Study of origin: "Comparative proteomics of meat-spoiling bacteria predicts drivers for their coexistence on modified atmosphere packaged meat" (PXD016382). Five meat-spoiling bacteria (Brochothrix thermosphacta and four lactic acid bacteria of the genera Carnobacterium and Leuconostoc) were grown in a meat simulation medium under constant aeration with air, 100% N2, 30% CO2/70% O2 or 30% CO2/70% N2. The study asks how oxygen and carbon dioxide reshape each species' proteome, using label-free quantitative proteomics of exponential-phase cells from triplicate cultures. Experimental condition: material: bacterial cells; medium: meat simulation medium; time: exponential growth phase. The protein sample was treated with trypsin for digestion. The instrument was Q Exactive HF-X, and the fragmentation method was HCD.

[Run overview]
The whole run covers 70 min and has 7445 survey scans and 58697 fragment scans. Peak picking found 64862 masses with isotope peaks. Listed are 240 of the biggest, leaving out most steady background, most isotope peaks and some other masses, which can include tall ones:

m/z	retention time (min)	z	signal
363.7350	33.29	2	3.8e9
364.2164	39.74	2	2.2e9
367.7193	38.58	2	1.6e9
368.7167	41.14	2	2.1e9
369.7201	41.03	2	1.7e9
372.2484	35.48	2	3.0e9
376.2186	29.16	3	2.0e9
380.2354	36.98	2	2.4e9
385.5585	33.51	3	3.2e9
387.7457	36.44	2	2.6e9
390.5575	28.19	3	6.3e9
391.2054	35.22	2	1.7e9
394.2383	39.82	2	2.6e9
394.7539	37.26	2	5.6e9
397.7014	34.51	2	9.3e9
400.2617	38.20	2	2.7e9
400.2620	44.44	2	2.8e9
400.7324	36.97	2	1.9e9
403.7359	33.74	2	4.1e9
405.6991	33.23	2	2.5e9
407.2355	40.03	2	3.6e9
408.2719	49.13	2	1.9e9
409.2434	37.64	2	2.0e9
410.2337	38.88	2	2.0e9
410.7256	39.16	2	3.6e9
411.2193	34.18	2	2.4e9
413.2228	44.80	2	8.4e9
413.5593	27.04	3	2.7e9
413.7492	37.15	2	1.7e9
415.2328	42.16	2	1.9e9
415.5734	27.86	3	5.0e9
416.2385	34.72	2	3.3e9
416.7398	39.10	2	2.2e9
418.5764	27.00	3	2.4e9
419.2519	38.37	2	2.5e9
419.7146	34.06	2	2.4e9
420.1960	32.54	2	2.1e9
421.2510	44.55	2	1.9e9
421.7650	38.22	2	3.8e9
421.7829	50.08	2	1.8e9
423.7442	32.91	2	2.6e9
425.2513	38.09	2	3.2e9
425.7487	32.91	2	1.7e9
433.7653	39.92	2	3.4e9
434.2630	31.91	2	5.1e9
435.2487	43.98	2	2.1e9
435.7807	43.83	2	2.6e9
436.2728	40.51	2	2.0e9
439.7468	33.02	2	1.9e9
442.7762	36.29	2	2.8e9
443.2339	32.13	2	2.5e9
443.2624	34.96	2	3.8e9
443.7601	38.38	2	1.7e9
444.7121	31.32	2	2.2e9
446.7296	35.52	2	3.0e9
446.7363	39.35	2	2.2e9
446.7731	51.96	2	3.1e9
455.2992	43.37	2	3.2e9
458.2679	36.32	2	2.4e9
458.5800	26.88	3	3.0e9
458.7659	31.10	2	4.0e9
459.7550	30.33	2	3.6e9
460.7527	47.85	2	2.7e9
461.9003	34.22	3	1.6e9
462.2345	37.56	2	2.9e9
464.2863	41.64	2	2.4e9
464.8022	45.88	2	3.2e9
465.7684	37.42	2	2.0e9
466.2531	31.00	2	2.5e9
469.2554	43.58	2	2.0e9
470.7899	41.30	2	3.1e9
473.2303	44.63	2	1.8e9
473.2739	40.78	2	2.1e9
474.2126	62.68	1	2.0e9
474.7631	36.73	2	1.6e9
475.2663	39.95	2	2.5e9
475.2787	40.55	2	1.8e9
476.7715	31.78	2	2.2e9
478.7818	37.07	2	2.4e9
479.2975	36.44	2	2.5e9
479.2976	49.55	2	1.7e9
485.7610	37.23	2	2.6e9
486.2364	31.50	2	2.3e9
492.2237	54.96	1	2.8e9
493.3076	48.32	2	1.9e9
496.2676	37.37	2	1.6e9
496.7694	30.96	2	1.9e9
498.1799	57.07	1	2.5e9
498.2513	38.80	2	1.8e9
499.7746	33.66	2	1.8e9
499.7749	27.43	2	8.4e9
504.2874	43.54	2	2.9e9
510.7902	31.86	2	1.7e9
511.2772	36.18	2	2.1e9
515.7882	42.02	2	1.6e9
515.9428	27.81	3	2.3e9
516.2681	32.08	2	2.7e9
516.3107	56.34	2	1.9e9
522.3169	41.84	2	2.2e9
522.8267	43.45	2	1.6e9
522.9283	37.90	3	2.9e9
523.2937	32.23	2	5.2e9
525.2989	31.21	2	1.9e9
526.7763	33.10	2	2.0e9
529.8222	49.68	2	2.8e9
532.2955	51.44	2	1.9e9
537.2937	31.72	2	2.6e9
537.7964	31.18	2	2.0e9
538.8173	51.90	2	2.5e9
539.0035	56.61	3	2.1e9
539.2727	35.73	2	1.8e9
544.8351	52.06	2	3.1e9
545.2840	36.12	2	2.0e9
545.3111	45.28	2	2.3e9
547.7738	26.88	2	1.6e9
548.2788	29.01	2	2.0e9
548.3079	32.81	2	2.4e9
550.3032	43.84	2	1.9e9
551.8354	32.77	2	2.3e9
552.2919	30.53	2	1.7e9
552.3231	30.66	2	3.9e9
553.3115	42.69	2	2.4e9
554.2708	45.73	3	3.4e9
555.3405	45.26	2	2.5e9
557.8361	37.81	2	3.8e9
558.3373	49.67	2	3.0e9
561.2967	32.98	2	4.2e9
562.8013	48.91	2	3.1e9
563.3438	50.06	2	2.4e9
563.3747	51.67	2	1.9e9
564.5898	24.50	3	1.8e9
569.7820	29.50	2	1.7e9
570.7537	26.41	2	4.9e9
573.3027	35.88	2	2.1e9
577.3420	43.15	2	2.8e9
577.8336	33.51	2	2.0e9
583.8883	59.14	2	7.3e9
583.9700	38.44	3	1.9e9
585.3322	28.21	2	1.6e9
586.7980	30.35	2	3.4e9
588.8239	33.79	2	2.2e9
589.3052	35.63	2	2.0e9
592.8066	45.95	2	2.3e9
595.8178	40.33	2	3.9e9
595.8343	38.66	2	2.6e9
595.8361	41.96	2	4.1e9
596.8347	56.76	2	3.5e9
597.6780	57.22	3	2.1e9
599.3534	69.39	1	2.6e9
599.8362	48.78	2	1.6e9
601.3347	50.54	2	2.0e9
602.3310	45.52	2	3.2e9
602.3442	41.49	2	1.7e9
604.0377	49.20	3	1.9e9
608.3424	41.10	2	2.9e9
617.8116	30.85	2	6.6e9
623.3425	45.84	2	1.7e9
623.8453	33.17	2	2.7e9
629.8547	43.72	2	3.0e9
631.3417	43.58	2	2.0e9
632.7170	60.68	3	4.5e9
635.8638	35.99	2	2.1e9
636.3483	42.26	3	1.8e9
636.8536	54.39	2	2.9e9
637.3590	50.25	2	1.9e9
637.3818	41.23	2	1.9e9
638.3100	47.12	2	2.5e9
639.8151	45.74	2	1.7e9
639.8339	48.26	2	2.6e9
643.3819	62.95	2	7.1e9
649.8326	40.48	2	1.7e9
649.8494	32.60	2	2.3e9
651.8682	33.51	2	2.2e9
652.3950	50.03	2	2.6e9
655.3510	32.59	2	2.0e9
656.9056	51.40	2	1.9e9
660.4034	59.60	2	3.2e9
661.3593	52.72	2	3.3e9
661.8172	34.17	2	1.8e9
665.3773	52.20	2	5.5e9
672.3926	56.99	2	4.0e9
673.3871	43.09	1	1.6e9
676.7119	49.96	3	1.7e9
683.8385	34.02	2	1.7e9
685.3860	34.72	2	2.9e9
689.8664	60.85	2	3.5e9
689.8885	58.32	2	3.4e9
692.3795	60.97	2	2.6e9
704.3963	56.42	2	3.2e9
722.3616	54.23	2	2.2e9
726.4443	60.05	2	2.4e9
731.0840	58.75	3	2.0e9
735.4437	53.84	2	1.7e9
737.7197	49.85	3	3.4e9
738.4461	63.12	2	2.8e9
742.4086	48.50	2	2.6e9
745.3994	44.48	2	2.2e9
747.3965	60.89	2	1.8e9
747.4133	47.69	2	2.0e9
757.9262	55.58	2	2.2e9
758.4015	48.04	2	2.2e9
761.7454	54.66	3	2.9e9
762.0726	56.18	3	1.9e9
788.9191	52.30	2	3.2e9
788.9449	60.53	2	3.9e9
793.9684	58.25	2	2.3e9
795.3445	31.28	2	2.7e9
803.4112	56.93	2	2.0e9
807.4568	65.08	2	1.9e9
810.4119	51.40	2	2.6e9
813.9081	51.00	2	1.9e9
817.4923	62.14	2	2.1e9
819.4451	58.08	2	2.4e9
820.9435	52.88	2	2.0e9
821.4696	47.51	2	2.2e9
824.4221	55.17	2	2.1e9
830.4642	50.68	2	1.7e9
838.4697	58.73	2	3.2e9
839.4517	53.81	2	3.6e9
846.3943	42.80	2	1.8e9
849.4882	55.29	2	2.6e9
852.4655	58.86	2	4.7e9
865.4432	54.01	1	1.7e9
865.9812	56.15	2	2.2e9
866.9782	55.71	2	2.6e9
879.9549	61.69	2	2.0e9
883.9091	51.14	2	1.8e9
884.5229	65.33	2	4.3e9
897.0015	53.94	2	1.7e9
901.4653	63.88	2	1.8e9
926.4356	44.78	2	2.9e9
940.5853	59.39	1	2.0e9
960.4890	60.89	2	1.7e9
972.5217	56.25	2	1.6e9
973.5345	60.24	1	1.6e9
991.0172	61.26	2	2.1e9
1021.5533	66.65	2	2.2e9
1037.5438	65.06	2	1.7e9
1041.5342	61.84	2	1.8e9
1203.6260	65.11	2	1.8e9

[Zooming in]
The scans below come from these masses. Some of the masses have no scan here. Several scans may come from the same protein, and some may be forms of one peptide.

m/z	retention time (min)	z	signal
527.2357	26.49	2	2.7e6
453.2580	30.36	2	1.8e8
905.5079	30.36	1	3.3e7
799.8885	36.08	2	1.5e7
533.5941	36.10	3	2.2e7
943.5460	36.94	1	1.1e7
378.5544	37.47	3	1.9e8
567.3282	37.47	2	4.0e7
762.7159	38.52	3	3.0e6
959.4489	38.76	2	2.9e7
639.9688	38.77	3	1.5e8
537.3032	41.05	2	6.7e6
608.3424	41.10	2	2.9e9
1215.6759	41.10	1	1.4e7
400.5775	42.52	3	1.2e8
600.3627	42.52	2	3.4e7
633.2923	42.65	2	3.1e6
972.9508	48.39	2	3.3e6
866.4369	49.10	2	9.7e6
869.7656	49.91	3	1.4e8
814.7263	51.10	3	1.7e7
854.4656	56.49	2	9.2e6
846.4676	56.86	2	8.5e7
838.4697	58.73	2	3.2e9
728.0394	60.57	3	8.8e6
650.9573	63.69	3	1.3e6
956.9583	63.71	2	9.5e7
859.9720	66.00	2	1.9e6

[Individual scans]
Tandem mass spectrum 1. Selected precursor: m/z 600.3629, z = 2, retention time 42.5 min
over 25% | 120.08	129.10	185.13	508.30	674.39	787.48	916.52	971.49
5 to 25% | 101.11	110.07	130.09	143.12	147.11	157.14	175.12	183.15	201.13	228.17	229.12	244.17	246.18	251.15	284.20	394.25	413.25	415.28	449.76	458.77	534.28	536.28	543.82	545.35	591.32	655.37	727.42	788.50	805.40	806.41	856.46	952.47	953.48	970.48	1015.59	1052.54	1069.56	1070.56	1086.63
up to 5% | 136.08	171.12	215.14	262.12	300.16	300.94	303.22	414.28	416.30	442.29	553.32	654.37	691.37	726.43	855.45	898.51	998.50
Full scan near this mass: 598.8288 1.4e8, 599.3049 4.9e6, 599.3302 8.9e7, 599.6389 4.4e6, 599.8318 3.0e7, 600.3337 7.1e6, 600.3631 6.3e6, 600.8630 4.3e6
Candidate: LAVEIEELKR
Certainty: secure
Fragment assignments: [(175.12, "y1+"), (303.22, "y2+"), (416.30, "y3+"), (545.35, "y4+"), (674.39, "y5+"), (787.48, "y6+"), (394.25, "y6++"), (916.52, "y7+"), (458.77, "y7++"), (1015.59, "y8+"), (508.30, "y8++"), (1086.63, "y9+"), (543.82, "y9++"), (185.13, "b2+"), (284.20, "b3+"), (413.25, "b4+"), (655.37, "b6+"), (898.51, "y7-H2O+"), (449.76, "y7-H2O++"), (157.14, "a2+"), (300.16, "internal AVE"), (101.11, "immonium K")]

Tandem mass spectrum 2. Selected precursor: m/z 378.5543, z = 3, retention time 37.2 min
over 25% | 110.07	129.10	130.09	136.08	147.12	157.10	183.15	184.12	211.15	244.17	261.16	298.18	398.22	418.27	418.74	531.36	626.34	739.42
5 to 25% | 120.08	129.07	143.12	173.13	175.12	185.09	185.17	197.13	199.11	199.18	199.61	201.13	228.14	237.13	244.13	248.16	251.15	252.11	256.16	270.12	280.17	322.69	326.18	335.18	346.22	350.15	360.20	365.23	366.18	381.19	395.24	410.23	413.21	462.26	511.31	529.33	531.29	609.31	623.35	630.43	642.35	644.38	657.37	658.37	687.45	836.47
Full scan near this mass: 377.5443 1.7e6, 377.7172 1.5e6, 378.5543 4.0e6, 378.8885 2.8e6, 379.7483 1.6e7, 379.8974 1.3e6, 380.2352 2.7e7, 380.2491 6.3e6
Candidate: PLSPLDIHNK
Certainty: secure
Fragment assignments: [(147.12, "y1+"), (261.16, "y2+"), (398.22, "y3+"), (199.61, "y3++"), (511.31, "y4+"), (256.16, "y4++"), (626.34, "y5+"), (739.42, "y6+"), (836.47, "y7+"), (418.74, "y7++"), (462.26, "y8++"), (211.15, "b2+"), (298.18, "b3+"), (395.24, "b4+"), (623.35, "b6+"), (129.10, "y1-H2O+"), (130.09, "y1-NH3+"), (244.13, "y2-NH3+"), (381.19, "y3-NH3+"), (609.31, "y5-NH3+"), (410.23, "y7-NH3++"), (280.17, "b3-H2O+"), (183.15, "a2+"), (157.10, "internal SP-CO"), (173.13, "internal LS-CO"), (185.09, "internal SP"), (201.13, "internal LS"), (251.15, "internal IH"), (252.11, "internal HN"), (326.18, "internal PLD"), (366.18, "internal DIH"), (413.21, "internal SPLD"), (110.07, "immonium H")]

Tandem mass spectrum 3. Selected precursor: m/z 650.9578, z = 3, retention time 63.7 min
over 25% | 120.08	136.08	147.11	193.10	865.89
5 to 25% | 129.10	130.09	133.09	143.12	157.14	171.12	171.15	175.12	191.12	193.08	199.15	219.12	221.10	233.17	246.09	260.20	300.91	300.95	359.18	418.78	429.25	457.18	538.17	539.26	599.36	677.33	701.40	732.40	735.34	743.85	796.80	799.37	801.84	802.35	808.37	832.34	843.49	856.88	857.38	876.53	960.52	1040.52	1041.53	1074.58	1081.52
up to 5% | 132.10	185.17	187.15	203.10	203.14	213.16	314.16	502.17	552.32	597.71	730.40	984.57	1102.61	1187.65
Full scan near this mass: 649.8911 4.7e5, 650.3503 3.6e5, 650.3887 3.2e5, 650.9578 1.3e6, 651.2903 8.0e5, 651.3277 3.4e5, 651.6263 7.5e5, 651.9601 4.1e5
Candidate: GYDEDEVNDFLEQVIK with a calcium ion in place of two protons (+37.947 Da) (unlocalised)
Certainty: uncertain
Fragment assignments: [(147.11, "y1+"), (260.20, "y2+"), (876.53, "y7+"), (743.85, "y12++"), (808.37, "y13++"), (865.89, "y14++"), (221.10, "b2+"), (129.10, "y1-H2O+"), (130.09, "y1-NH3+"), (1187.65, "y10-NH3+"), (677.33, "y11-H2O++"), (735.34, "y12-NH3++"), (799.37, "y13-H2O++"), (856.88, "y14-H2O++"), (857.38, "y14-NH3++"), (193.10, "a2+"), (185.17, "internal VI-CO"), (213.16, "internal VI"), (120.08, "immonium F"), (136.08, "immonium Y")]

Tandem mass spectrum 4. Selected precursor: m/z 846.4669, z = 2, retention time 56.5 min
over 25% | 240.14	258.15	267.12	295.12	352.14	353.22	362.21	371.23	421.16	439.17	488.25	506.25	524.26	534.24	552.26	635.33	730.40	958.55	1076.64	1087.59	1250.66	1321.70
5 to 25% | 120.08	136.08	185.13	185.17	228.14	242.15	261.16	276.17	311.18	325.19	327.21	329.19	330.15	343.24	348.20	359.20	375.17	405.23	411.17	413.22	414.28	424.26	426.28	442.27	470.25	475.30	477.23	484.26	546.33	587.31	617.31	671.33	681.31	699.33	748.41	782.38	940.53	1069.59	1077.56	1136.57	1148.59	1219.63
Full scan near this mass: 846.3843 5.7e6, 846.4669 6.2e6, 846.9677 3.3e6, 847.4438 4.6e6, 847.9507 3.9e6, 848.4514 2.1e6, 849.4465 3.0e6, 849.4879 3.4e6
Candidate: ASVIAYEPIW(ox)AIGTGK
Certainty: favoured
Fragment assignments: [(362.21, "y4+"), (475.30, "y5+"), (546.33, "y6+"), (748.41, "y7+"), (958.55, "y9+"), (1087.59, "y10+"), (1250.66, "y11+"), (1321.70, "y12+"), (258.15, "b3+"), (371.23, "b4+"), (442.27, "b5+"), (730.40, "y7-H2O+"), (940.53, "y9-H2O+"), (1069.59, "y10-H2O+"), (240.14, "b3-H2O+"), (353.22, "b4-H2O+"), (424.26, "b5-H2O+"), (343.24, "a4+"), (242.15, "internal AIG"), (329.19, "internal IGTG"), (348.20, "internal IAY"), (413.22, "internal PIW(ox)"), (484.26, "internal PIW(ox)A"), (136.08, "immonium Y")]

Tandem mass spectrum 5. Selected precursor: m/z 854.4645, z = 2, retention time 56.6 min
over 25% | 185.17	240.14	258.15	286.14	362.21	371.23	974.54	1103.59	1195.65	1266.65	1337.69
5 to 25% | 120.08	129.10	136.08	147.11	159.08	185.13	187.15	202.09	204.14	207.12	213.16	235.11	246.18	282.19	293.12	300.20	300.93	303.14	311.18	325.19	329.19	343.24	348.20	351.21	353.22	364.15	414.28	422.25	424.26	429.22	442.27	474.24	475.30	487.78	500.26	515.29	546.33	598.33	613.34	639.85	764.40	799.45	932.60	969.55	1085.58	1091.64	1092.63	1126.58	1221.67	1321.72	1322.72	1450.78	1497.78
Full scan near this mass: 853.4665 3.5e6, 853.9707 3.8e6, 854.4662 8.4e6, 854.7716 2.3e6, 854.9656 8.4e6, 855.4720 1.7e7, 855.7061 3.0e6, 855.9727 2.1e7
Candidate: ASVIAYEPIW(diox)AIGTGK
Certainty: probable
Fragment assignments: [(147.11, "y1+"), (204.14, "y2+"), (362.21, "y4+"), (475.30, "y5+"), (546.33, "y6+"), (764.40, "y7+"), (974.54, "y9+"), (487.78, "y9++"), (1103.59, "y10+"), (1266.65, "y11+"), (1337.69, "y12+"), (1450.78, "y13+"), (159.08, "b2+"), (258.15, "b3+"), (371.23, "b4+"), (442.27, "b5+"), (129.10, "y1-H2O+"), (1085.58, "y10-H2O+"), (240.14, "b3-H2O+"), (353.22, "b4-H2O+"), (424.26, "b5-H2O+"), (343.24, "a4+"), (414.28, "a5+"), (185.13, "internal IA"), (185.17, "internal VI-CO"), (207.12, "internal AY-CO"), (213.16, "internal VI"), (235.11, "internal AY"), (282.19, "internal SVI-H2O"), (293.12, "internal YE"), (300.20, "internal SVI"), (329.19, "internal IGTG"), (348.20, "internal IAY"), (364.15, "internal AYE"), (429.22, "internal PIW(diox)"), (500.26, "internal PIW(diox)A"), (613.34, "internal PIW(diox)AI"), (136.08, "immonium Y")]

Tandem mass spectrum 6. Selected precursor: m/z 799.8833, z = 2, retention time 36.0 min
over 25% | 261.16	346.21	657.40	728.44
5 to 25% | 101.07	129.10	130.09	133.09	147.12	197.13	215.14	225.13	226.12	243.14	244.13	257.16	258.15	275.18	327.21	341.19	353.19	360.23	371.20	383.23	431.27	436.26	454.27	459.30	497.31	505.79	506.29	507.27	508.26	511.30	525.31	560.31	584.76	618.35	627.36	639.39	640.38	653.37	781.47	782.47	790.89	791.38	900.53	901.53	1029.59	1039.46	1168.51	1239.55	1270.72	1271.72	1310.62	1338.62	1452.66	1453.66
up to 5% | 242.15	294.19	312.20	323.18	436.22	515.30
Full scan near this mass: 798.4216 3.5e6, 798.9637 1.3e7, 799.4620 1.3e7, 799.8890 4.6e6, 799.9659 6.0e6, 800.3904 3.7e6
Candidate: REFFNETDEAVNK
Certainty: probable
Fragment assignments: [(147.12, "y1+"), (261.16, "y2+"), (360.23, "y3+"), (431.27, "y4+"), (560.31, "y5+"), (1039.46, "b8+"), (1168.51, "b9+"), (584.76, "b9++"), (1239.55, "b10+"), (1338.62, "b11+"), (1452.66, "b12+"), (129.10, "y1-H2O+"), (130.09, "y1-NH3+"), (244.13, "y2-NH3+"), (1310.62, "a11+"), (790.89, "p-H2O++"), (791.38, "p-NH3++"), (1453.66, "b12+ isotope")]

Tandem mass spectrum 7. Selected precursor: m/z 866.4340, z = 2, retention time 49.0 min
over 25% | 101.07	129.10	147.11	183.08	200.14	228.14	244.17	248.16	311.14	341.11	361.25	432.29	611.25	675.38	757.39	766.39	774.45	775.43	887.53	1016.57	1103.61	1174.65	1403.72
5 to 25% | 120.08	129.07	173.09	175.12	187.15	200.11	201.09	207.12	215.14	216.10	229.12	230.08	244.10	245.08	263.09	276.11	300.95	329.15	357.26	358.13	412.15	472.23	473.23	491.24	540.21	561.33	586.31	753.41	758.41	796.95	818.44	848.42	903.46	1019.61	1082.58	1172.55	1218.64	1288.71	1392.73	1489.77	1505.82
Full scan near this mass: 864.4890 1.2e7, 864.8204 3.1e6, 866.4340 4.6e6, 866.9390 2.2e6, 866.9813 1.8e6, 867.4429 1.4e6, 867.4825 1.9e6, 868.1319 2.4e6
Candidate: EAQN(deam)NASEIVNEALTK
Certainty: probable
Other contenders: EAQNN(deam)ASEIVNEALTK (outside chance)
Fragment assignments under the best match: [(147.11, "y1+"), (248.16, "y2+"), (361.25, "y3+"), (432.29, "y4+"), (561.33, "y5+"), (675.38, "y6+"), (774.45, "y7+"), (887.53, "y8+"), (1016.57, "y9+"), (1103.61, "y10+"), (1174.65, "y11+"), (1288.71, "y12+"), (1403.72, "y13+"), (766.39, "y14++"), (201.09, "b2+"), (329.15, "b3+"), (129.10, "y1-H2O+"), (757.39, "y14-H2O++"), (183.08, "b2-H2O+"), (311.14, "b3-H2O+"), (540.21, "b5-H2O+"), (611.25, "b6-H2O+"), (173.09, "a2+"), (187.15, "internal LT-CO"), (200.11, "internal AQ"), (215.14, "internal LT"), (216.10, "internal QN(deam)-CO"), (230.08, "internal N(deam)N"), (244.10, "internal QN(deam)"), (101.07, "immonium Q")]

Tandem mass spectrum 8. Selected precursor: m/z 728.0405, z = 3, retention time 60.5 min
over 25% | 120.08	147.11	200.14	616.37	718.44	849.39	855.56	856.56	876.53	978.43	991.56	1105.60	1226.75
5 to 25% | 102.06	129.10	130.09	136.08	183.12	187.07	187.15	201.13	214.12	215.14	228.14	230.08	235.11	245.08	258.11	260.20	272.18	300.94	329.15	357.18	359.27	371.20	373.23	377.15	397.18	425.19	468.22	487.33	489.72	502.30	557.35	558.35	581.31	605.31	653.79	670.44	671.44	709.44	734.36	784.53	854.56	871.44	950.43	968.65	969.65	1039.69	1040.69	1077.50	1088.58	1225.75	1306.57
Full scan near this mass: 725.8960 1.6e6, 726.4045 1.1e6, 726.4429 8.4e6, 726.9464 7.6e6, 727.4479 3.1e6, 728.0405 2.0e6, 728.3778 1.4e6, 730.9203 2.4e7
Candidate: LRGYDEDEVNDFLEQVIK
Certainty: secure
Fragment assignments: [(147.11, "y1+"), (260.20, "y2+"), (359.27, "y3+"), (487.33, "y4+"), (616.37, "y5+"), (876.53, "y7+"), (991.56, "y8+"), (1105.60, "y9+"), (605.31, "b5+"), (734.36, "b6+"), (849.39, "b7+"), (425.19, "b7++"), (978.43, "b8+"), (489.72, "b8++"), (1077.50, "b9+"), (1306.57, "b11+"), (653.79, "b11++"), (129.10, "y1-H2O+"), (130.09, "y1-NH3+"), (1088.58, "y9-NH3+"), (950.43, "a8+"), (200.14, "internal QV-CO"), (214.12, "internal VN"), (228.14, "internal QV"), (230.08, "internal ND"), (245.08, "internal DE"), (258.11, "internal EQ"), (329.15, "internal VND"), (357.18, "internal EQV"), (371.20, "internal LEQ"), (377.15, "internal NDF"), (102.06, "immonium E"), (120.08, "immonium F"), (136.08, "immonium Y")]

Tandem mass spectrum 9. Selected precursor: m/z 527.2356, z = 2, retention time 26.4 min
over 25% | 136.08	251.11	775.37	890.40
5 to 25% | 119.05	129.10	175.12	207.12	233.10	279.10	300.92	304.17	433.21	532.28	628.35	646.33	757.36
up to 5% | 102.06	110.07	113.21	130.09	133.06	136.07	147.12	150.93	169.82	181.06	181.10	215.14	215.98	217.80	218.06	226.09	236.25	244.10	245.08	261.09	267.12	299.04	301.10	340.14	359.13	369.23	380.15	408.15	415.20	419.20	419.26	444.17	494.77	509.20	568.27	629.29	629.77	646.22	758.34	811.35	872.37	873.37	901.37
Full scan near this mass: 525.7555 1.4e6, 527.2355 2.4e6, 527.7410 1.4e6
Candidate: YDENVEER
Certainty: secure
Fragment assignments: [(175.12, "y1+"), (304.17, "y2+"), (433.21, "y3+"), (532.28, "y4+"), (646.33, "y5+"), (775.37, "y6+"), (890.40, "y7+"), (279.10, "b2+"), (408.15, "b3+"), (415.20, "y3-H2O+"), (629.29, "y5-NH3+"), (757.36, "y6-H2O+"), (758.34, "y6-NH3+"), (873.37, "y7-NH3+"), (261.09, "b2-H2O+"), (251.11, "a2+"), (380.15, "a3+"), (226.09, "internal EN-H2O"), (244.10, "internal EN"), (245.08, "internal DE"), (359.13, "internal DEN"), (102.06, "immonium E"), (136.08, "immonium Y")]

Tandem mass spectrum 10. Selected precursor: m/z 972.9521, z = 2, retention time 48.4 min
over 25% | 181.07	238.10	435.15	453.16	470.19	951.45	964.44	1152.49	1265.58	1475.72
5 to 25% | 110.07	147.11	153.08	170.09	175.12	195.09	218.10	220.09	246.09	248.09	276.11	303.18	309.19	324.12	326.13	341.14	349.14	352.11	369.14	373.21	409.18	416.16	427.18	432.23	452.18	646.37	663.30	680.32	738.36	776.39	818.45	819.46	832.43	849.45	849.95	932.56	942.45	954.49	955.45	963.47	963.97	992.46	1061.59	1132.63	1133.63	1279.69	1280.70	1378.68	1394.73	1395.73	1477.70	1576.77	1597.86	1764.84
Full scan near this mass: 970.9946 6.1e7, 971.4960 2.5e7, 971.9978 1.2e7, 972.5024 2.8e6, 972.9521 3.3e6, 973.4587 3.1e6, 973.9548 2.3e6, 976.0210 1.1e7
Candidate: (carb)-HGMTPIIC(cam)C(cam)GETLEQR
Certainty: probable
Fragment assignments: [(175.12, "y1+"), (303.18, "y2+"), (432.23, "y3+"), (646.37, "y5+"), (832.43, "y7+"), (992.46, "y8+"), (1152.49, "y9+"), (1265.58, "y10+"), (1378.68, "y11+"), (1475.72, "y12+"), (738.36, "y12++"), (1576.77, "y13+"), (1764.84, "y15+"), (181.07, "b1+"), (238.10, "b2+"), (369.14, "b3+"), (470.19, "b4+"), (680.32, "b6+"), (452.18, "b4-H2O+"), (153.08, "a1+"), (341.14, "a3+"), (964.44, "p-NH3++"), (110.07, "immonium H")]

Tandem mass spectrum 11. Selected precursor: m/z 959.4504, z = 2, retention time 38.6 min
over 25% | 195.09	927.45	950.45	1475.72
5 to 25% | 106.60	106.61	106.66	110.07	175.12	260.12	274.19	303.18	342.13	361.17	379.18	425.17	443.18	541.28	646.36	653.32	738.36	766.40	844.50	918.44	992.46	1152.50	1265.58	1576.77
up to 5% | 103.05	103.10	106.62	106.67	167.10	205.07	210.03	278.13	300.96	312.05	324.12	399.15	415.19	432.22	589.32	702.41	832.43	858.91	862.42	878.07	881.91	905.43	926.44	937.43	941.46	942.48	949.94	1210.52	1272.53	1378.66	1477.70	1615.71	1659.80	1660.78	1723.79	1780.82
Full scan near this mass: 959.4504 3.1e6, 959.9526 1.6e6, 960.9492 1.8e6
Compared with scan 10, the neutral mass is about 27.00 Da lighter. The peaks in common include scan 10's y7+, y8+, y9+, y10+, y11+, y12+, y12++ and y13+. Moved by the same mass: scan 10's b3+ to 342.13, b4+ to 443.18, b6+ to 653.32.
Candidate: HGM(ox)TPIIC(cam)C(cam)GETLEQR
Certainty: secure
Fragment assignments: [(175.12, "y1+"), (303.18, "y2+"), (432.22, "y3+"), (646.36, "y5+"), (832.43, "y7+"), (992.46, "y8+"), (1152.50, "y9+"), (1265.58, "y10+"), (1378.66, "y11+"), (1475.72, "y12+"), (738.36, "y12++"), (1576.77, "y13+"), (1723.79, "y14+"), (1780.82, "y15+"), (195.09, "b2+"), (342.13, "b3+"), (443.18, "b4+"), (653.32, "b6+"), (766.40, "b7+"), (926.44, "b8+"), (1272.53, "b11+"), (1615.71, "b14+"), (1659.80, "y14-CH4SO+"), (881.91, "y15-H2O++"), (278.13, "b3-CH4SO+"), (324.12, "b3-H2O+"), (379.18, "b4-CH4SO+"), (425.17, "b4-H2O+"), (589.32, "b6-CH4SO+"), (702.41, "b7-CH4SO+"), (167.10, "a2+"), (927.45, "p-CH4SO++"), (950.45, "p-H2O++"), (205.07, "internal GM(ox)"), (110.07, "immonium H")]

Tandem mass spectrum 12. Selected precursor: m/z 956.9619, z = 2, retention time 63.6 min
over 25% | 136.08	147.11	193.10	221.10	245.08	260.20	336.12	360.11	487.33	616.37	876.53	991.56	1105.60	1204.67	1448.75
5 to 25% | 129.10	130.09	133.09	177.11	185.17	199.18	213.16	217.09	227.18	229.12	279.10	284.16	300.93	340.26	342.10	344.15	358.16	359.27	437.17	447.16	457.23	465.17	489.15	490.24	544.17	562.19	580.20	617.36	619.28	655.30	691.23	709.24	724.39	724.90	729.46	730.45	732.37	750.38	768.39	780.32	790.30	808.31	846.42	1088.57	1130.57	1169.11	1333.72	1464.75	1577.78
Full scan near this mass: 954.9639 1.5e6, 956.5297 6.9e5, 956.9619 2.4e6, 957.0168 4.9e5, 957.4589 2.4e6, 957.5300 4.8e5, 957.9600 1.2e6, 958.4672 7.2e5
Compared with scan 8, this peptide measures about 269.19 Da lighter. Shared peaks include that scan's y1+, y2+, y3+, y4+, y5+, y7+, y8+ and y9+. Shifted by that mass: scan 8's b5+ to 336.12 (b3+ here), b6+ to 465.17 (b4+ here), b7+ to 580.20 (b5+ here), b8+ to 709.24 (b6+ here), b9+ to 808.31 (b7+ here).
Candidate: GYDEDEVNDFLEQVIK
Certainty: secure
Fragment assignments: [(147.11, "y1+"), (260.20, "y2+"), (359.27, "y3+"), (487.33, "y4+"), (616.37, "y5+"), (729.46, "y6+"), (876.53, "y7+"), (991.56, "y8+"), (1105.60, "y9+"), (1204.67, "y10+"), (1333.72, "y11+"), (1448.75, "y12+"), (1577.78, "y13+"), (221.10, "b2+"), (336.12, "b3+"), (465.17, "b4+"), (580.20, "b5+"), (709.24, "b6+"), (808.31, "b7+"), (129.10, "y1-H2O+"), (130.09, "y1-NH3+"), (1088.57, "y9-NH3+"), (447.16, "b4-H2O+"), (562.19, "b5-H2O+"), (691.23, "b6-H2O+"), (790.30, "b7-H2O+"), (193.10, "a2+"), (437.17, "a4+"), (780.32, "a7+"), (185.17, "internal VI-CO"), (213.16, "internal VI"), (217.09, "internal DE-CO"), (229.12, "internal EV"), (245.08, "internal DE"), (279.10, "internal YD"), (342.10, "internal DED-H2O"), (344.15, "internal DEV"), (360.11, "internal DED"), (489.15, "internal DEDE"), (490.24, "internal NDFL"), (136.08, "immonium Y")]

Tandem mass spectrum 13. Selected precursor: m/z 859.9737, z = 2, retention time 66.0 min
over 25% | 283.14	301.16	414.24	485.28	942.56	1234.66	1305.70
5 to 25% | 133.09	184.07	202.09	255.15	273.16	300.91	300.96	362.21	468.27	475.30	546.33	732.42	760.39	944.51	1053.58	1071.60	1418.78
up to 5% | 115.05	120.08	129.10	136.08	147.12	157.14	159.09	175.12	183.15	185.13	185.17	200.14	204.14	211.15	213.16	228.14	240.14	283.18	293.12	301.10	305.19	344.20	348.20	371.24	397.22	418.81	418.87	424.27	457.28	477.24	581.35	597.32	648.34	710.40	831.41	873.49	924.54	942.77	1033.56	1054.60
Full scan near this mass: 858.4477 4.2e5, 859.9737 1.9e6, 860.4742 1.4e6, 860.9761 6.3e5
Relative to scan 5, this peptide measures about 11.02 Da heavier. Shared peaks include scan 5's y1+, y2+, y4+, y5+ and y6+.
Candidate: (carb)-ASVIAYEPIWAIGTGK
Certainty: probable
Fragment assignments: [(147.12, "y1+"), (204.14, "y2+"), (305.19, "y3+"), (362.21, "y4+"), (475.30, "y5+"), (546.33, "y6+"), (732.42, "y7+"), (942.56, "y9+"), (1071.60, "y10+"), (1234.66, "y11+"), (1305.70, "y12+"), (1418.78, "y13+"), (115.05, "b1+"), (202.09, "b2+"), (301.16, "b3+"), (414.24, "b4+"), (485.28, "b5+"), (648.34, "b6+"), (129.10, "y1-H2O+"), (344.20, "y4-H2O+"), (457.28, "y5-H2O+"), (924.54, "y9-H2O+"), (184.07, "b2-H2O+"), (283.14, "b3-H2O+"), (273.16, "a3+"), (157.14, "internal IA-CO"), (183.15, "internal PI-CO"), (185.13, "internal IA"), (185.17, "internal VI-CO"), (211.15, "internal PI"), (213.16, "internal VI"), (293.12, "internal YE"), (348.20, "internal IAY"), (468.27, "internal PIWA"), (477.24, "internal IAYE"), (581.35, "internal PIWAI"), (136.08, "immonium Y"), (159.09, "immonium W")]

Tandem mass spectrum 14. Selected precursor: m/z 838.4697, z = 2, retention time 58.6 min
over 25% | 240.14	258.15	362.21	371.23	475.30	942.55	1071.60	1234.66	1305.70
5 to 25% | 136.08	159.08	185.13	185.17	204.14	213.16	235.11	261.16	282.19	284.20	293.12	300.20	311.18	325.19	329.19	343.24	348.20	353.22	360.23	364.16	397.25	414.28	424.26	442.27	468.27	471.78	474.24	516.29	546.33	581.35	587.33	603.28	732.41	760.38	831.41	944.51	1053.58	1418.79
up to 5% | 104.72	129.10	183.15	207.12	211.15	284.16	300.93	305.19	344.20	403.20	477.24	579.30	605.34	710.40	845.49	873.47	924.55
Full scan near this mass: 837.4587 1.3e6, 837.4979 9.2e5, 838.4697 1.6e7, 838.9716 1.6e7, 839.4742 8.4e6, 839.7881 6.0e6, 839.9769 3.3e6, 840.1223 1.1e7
Compared with scan 5, this peptide measures about 31.99 Da lighter. The peaks in common include that scan's b2+, b3+, b4+, b5+, y2+, y4+, y5+ and y6+. Moved by the same mass, divided by the ion's charge: scan 5's y7+ to 732.41, y9+ to 942.55, y9++ to 471.78, y10+ to 1071.60, y11+ to 1234.66.
Candidate: ASVIAYEPIWAIGTGK
Certainty: secure
Fragment assignments: [(204.14, "y2+"), (305.19, "y3+"), (362.21, "y4+"), (475.30, "y5+"), (546.33, "y6+"), (732.41, "y7+"), (845.49, "y8+"), (942.55, "y9+"), (471.78, "y9++"), (1071.60, "y10+"), (1234.66, "y11+"), (1305.70, "y12+"), (1418.79, "y13+"), (159.08, "b2+"), (258.15, "b3+"), (371.23, "b4+"), (442.27, "b5+"), (605.34, "b6+"), (129.10, "y1-H2O+"), (344.20, "y4-H2O+"), (924.55, "y9-H2O+"), (1053.58, "y10-H2O+"), (240.14, "b3-H2O+"), (353.22, "b4-H2O+"), (424.26, "b5-H2O+"), (587.33, "b6-H2O+"), (343.24, "a4+"), (414.28, "a5+"), (183.15, "internal PI-CO"), (185.13, "internal IA"), (185.17, "internal VI-CO"), (207.12, "internal AY-CO"), (211.15, "internal PI"), (213.16, "internal VI"), (235.11, "internal AY"), (282.19, "internal SVI-H2O"), (284.20, "internal VIA"), (293.12, "internal YE"), (300.20, "internal SVI"), (329.19, "internal IGTG"), (348.20, "internal IAY"), (364.16, "internal AYE"), (468.27, "internal PIWA"), (477.24, "internal IAYE"), (581.35, "internal PIWAI"), (136.08, "immonium Y")]

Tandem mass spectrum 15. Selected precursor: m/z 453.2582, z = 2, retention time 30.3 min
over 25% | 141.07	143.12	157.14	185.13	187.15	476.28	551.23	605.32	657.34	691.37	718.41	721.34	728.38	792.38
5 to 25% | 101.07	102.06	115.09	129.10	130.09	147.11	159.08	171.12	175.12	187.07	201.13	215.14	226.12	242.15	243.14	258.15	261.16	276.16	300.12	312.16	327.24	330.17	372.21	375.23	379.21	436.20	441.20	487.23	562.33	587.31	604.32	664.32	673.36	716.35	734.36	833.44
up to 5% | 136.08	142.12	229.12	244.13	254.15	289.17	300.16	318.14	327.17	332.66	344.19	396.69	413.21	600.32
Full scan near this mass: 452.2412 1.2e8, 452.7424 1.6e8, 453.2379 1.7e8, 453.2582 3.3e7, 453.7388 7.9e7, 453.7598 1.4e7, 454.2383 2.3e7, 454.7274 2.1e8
Candidate: TIESTLNK
Certainty: secure
Fragment assignments: [(147.11, "y1+"), (261.16, "y2+"), (562.33, "y5+"), (691.37, "y6+"), (215.14, "b2+"), (344.19, "b3+"), (129.10, "y1-H2O+"), (130.09, "y1-NH3+"), (244.13, "y2-NH3+"), (673.36, "y6-H2O+"), (413.21, "b4-H2O+"), (187.15, "a2+"), (102.06, "immonium E")]

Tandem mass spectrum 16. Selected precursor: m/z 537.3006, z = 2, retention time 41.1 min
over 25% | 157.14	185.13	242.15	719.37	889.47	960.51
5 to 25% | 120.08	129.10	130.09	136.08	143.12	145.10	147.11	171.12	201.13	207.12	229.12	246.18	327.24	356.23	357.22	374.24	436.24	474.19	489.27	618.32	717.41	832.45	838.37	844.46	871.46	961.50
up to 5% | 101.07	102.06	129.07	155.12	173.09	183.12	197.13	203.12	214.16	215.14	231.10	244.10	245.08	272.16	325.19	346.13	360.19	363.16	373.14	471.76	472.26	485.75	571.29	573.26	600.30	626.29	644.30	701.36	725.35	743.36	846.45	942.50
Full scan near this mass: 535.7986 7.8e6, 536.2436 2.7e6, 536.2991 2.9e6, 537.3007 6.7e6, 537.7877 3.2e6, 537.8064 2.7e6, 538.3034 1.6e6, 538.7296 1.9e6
Candidate: LAGLTEDQVK
Certainty: secure
Fragment assignments: [(147.11, "y1+"), (246.18, "y2+"), (374.24, "y3+"), (489.27, "y4+"), (618.32, "y5+"), (719.37, "y6+"), (360.19, "y6++"), (832.45, "y7+"), (889.47, "y8+"), (960.51, "y9+"), (185.13, "b2+"), (242.15, "b3+"), (129.10, "y1-H2O+"), (130.09, "y1-NH3+"), (356.23, "y3-H2O+"), (357.22, "y3-NH3+"), (600.30, "y5-H2O+"), (701.36, "y6-H2O+"), (871.46, "y8-H2O+"), (436.24, "y8-H2O++"), (942.50, "y9-H2O+"), (471.76, "y9-H2O++"), (157.14, "a2+"), (214.16, "a3+"), (129.07, "internal AG"), (143.12, "internal GL-CO"), (171.12, "internal GL"), (197.13, "internal LT-H2O"), (215.14, "internal LT"), (231.10, "internal TE"), (244.10, "internal DQ"), (245.08, "internal ED"), (272.16, "internal GLT"), (346.13, "internal TED"), (373.14, "internal EDQ"), (474.19, "internal TEDQ"), (101.07, "immonium Q"), (102.06, "immonium E")]

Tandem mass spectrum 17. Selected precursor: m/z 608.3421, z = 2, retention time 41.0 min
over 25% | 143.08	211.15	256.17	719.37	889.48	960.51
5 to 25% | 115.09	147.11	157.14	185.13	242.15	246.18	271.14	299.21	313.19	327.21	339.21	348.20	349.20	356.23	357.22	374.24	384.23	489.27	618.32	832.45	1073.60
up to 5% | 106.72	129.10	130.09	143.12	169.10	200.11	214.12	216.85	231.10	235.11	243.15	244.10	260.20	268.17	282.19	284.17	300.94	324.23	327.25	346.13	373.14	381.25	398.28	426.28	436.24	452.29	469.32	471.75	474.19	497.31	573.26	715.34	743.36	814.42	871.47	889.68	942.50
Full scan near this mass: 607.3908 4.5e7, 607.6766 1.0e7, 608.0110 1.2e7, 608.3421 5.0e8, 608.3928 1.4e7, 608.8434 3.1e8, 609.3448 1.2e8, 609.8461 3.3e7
Relative to scan 16, this peptide measures about 142.08 Da heavier. The peaks in common include scan 16's y2+, y3+, y4+, y5+, y6+, y7+, y8+ and y9+. Moved by the same mass: scan 16's b2+ to 327.21 (b4+ here), b3+ to 384.23 (b5+ here).
Candidate: AALAGLTEDQVK
Certainty: secure
Fragment assignments: [(147.11, "y1+"), (246.18, "y2+"), (374.24, "y3+"), (489.27, "y4+"), (618.32, "y5+"), (719.37, "y6+"), (832.45, "y7+"), (889.48, "y8+"), (960.51, "y9+"), (1073.60, "y10+"), (143.08, "b2+"), (256.17, "b3+"), (327.21, "b4+"), (384.23, "b5+"), (497.31, "b6+"), (129.10, "y1-H2O+"), (130.09, "y1-NH3+"), (356.23, "y3-H2O+"), (357.22, "y3-NH3+"), (871.47, "y8-H2O+"), (436.24, "y8-H2O++"), (942.50, "y9-H2O+"), (471.75, "y9-H2O++"), (115.09, "a2+"), (299.21, "a4+"), (469.32, "a6+"), (157.14, "internal AL-CO"), (185.13, "internal AL"), (231.10, "internal TE"), (242.15, "internal LAG"), (244.10, "internal DQ"), (313.19, "internal ALAG"), (346.13, "internal TED"), (373.14, "internal EDQ"), (474.19, "internal TEDQ")]

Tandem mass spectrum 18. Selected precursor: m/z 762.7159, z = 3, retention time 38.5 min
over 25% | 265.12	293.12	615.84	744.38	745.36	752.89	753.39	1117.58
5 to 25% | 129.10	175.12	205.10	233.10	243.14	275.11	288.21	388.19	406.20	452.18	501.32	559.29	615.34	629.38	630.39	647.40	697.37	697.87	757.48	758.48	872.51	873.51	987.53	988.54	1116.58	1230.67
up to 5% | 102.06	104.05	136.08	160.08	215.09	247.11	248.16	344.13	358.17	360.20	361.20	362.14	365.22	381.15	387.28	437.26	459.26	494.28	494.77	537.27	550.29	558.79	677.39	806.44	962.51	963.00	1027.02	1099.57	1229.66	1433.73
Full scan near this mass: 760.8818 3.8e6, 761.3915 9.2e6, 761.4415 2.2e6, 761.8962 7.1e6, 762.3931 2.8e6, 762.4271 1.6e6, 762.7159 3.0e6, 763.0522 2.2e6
Candidate: unidentified

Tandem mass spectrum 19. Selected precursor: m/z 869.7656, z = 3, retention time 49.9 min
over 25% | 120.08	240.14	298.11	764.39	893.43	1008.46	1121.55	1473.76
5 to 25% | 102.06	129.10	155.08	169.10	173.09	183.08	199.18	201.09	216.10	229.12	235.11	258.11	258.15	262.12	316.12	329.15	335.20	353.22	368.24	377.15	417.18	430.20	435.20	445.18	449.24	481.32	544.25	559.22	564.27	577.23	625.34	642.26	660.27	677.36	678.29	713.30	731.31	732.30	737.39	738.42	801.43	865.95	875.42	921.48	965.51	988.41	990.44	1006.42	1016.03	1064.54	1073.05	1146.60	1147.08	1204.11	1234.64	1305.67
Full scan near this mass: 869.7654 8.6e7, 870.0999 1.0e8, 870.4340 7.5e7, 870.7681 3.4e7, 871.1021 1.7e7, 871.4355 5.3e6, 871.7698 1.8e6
Candidate: EADFNTAQEKPAALIDESLDNSTK
Certainty: secure
Fragment assignments: [(335.20, "y3+"), (449.24, "y4+"), (564.27, "y5+"), (677.36, "y6+"), (764.39, "y7+"), (893.43, "y8+"), (1008.46, "y9+"), (1121.55, "y10+"), (1234.64, "y11+"), (1305.67, "y12+"), (1473.76, "y14+"), (737.39, "y14++"), (801.43, "y15++"), (865.95, "y16++"), (965.51, "y18++"), (1016.03, "y19++"), (1073.05, "y20++"), (1146.60, "y21++"), (1204.11, "y22++"), (201.09, "b2+"), (316.12, "b3+"), (577.23, "b5+"), (1006.42, "b9+"), (129.10, "y1-H2O+"), (875.42, "y8-H2O+"), (990.44, "y9-H2O+"), (921.48, "y17-NH3++"), (1064.54, "y20-NH3++"), (183.08, "b2-H2O+"), (298.11, "b3-H2O+"), (445.18, "b4-H2O+"), (660.27, "b6-H2O+"), (731.31, "b7-H2O+"), (988.41, "b9-H2O+"), (102.06, "a1+"), (173.09, "a2+"), (169.10, "internal PA"), (216.10, "internal NT"), (229.12, "internal ID"), (240.14, "internal PAA"), (258.11, "internal QE"), (258.15, "internal EK"), (262.12, "internal FN"), (329.15, "internal AQE"), (353.22, "internal PAAL"), (377.15, "internal DFN"), (120.08, "immonium F")]

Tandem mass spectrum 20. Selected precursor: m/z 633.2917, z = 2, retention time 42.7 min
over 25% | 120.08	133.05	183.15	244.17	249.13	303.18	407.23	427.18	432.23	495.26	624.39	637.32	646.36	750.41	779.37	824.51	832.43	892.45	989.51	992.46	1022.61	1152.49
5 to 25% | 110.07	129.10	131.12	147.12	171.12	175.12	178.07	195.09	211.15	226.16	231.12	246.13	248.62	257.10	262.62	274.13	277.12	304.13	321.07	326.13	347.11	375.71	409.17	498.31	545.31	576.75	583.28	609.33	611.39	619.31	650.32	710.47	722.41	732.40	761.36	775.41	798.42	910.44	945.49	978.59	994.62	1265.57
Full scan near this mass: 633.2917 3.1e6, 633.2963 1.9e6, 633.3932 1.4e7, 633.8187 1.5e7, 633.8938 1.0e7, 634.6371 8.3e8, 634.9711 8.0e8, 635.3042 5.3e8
Relative to scan 11, the neutral mass is about 652.32 Da lighter. Shared peaks include that scan's y1+, y2+, y3+, y5+, y7+, y8+ and y9+. Moved by the same mass: that scan's b8+ to 274.13 (b2+ here).
Candidate: IC(cam)C(cam)GETLEQR
Certainty: secure
Fragment assignments: [(175.12, "y1+"), (303.18, "y2+"), (432.23, "y3+"), (545.31, "y4+"), (646.36, "y5+"), (775.41, "y6+"), (832.43, "y7+"), (992.46, "y8+"), (1152.49, "y9+"), (576.75, "y9++"), (274.13, "b2+"), (246.13, "a2+"), (347.11, "internal C(cam)GE"), (133.05, "immonium C(cam)")]

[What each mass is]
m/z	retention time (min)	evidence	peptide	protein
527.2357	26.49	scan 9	YDENVEER	Septum formation initiator (A0A1D2KQ02)
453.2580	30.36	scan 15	TIESTLNK	Septum formation initiator (A0A1D2KQ02)
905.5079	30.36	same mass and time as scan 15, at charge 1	TIESTLNK	Septum formation initiator (A0A1D2KQ02)
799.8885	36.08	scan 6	REFFNETDEAVNK	tpiA
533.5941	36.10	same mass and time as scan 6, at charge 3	REFFNETDEAVNK	tpiA
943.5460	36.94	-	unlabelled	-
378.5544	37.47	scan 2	PLSPLDIHNK	Septum formation initiator (A0A1D2KQ02)
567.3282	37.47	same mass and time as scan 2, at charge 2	PLSPLDIHNK	Septum formation initiator (A0A1D2KQ02)
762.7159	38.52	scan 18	unlabelled	-
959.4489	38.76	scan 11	HGM(ox)TPIIC(cam)C(cam)GETLEQR	tpiA
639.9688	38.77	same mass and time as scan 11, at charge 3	HGM(ox)TPIIC(cam)C(cam)GETLEQR	tpiA
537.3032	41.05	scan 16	LAGLTEDQVK	tpiA
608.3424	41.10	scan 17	AALAGLTEDQVK	tpiA
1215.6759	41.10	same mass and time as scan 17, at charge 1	AALAGLTEDQVK	tpiA
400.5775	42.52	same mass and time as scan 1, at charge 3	LAVEIEELKR	Septum formation initiator (A0A1D2KQ02)
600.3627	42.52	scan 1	LAVEIEELKR	Septum formation initiator (A0A1D2KQ02)
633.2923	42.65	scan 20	IC(cam)C(cam)GETLEQR	tpiA
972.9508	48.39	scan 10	(carb)-HGMTPIIC(cam)C(cam)GETLEQR	tpiA
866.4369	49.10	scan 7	EAQN(deam)NASEIVNEALTK (site uncertain)	Septum formation initiator (A0A1D2KQ02)
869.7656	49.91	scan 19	EADFNTAQEKPAALIDESLDNSTK	Septum formation initiator (A0A1D2KQ02)
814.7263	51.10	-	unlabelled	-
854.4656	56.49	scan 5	ASVIAYEPIW(diox)AIGTGK	tpiA
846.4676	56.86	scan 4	ASVIAYEPIW(ox)AIGTGK (uncertain)	tpiA, if the peptide is right
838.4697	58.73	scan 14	ASVIAYEPIWAIGTGK	tpiA
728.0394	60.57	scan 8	LRGYDEDEVNDFLEQVIK	Septum formation initiator (A0A1D2KQ02)
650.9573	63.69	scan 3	GYDEDEVNDFLEQVIK with a calcium ion in place of two protons (+37.947 Da) (unlocalised) (only a guess)	Septum formation initiator (A0A1D2KQ02), if the peptide is right
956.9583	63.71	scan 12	GYDEDEVNDFLEQVIK	Septum formation initiator (A0A1D2KQ02)
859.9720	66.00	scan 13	(carb)-ASVIAYEPIWAIGTGK	tpiA

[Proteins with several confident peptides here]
- Scans 1, 2, 7, 8, 9, 12, 15 and 19: 8 peptides of Septum formation initiator (CNY62_02145, A0A1D2KQ02). These scans cover residues 2-11, 17-34, 62-69, 95-110, 114-123, 154-161 and 171-194 of its 200 residues. Scan 3 may belong here too.
- Scans 5, 6, 10, 11, 13, 14, 16, 17 and 20: 6 peptides of Triosephosphate isomerase (tpiA, A0A1D2K0X9). These scans cover residues 99-111, 119-134 and 149-176 of its 251 residues. Scan 4 may belong here too.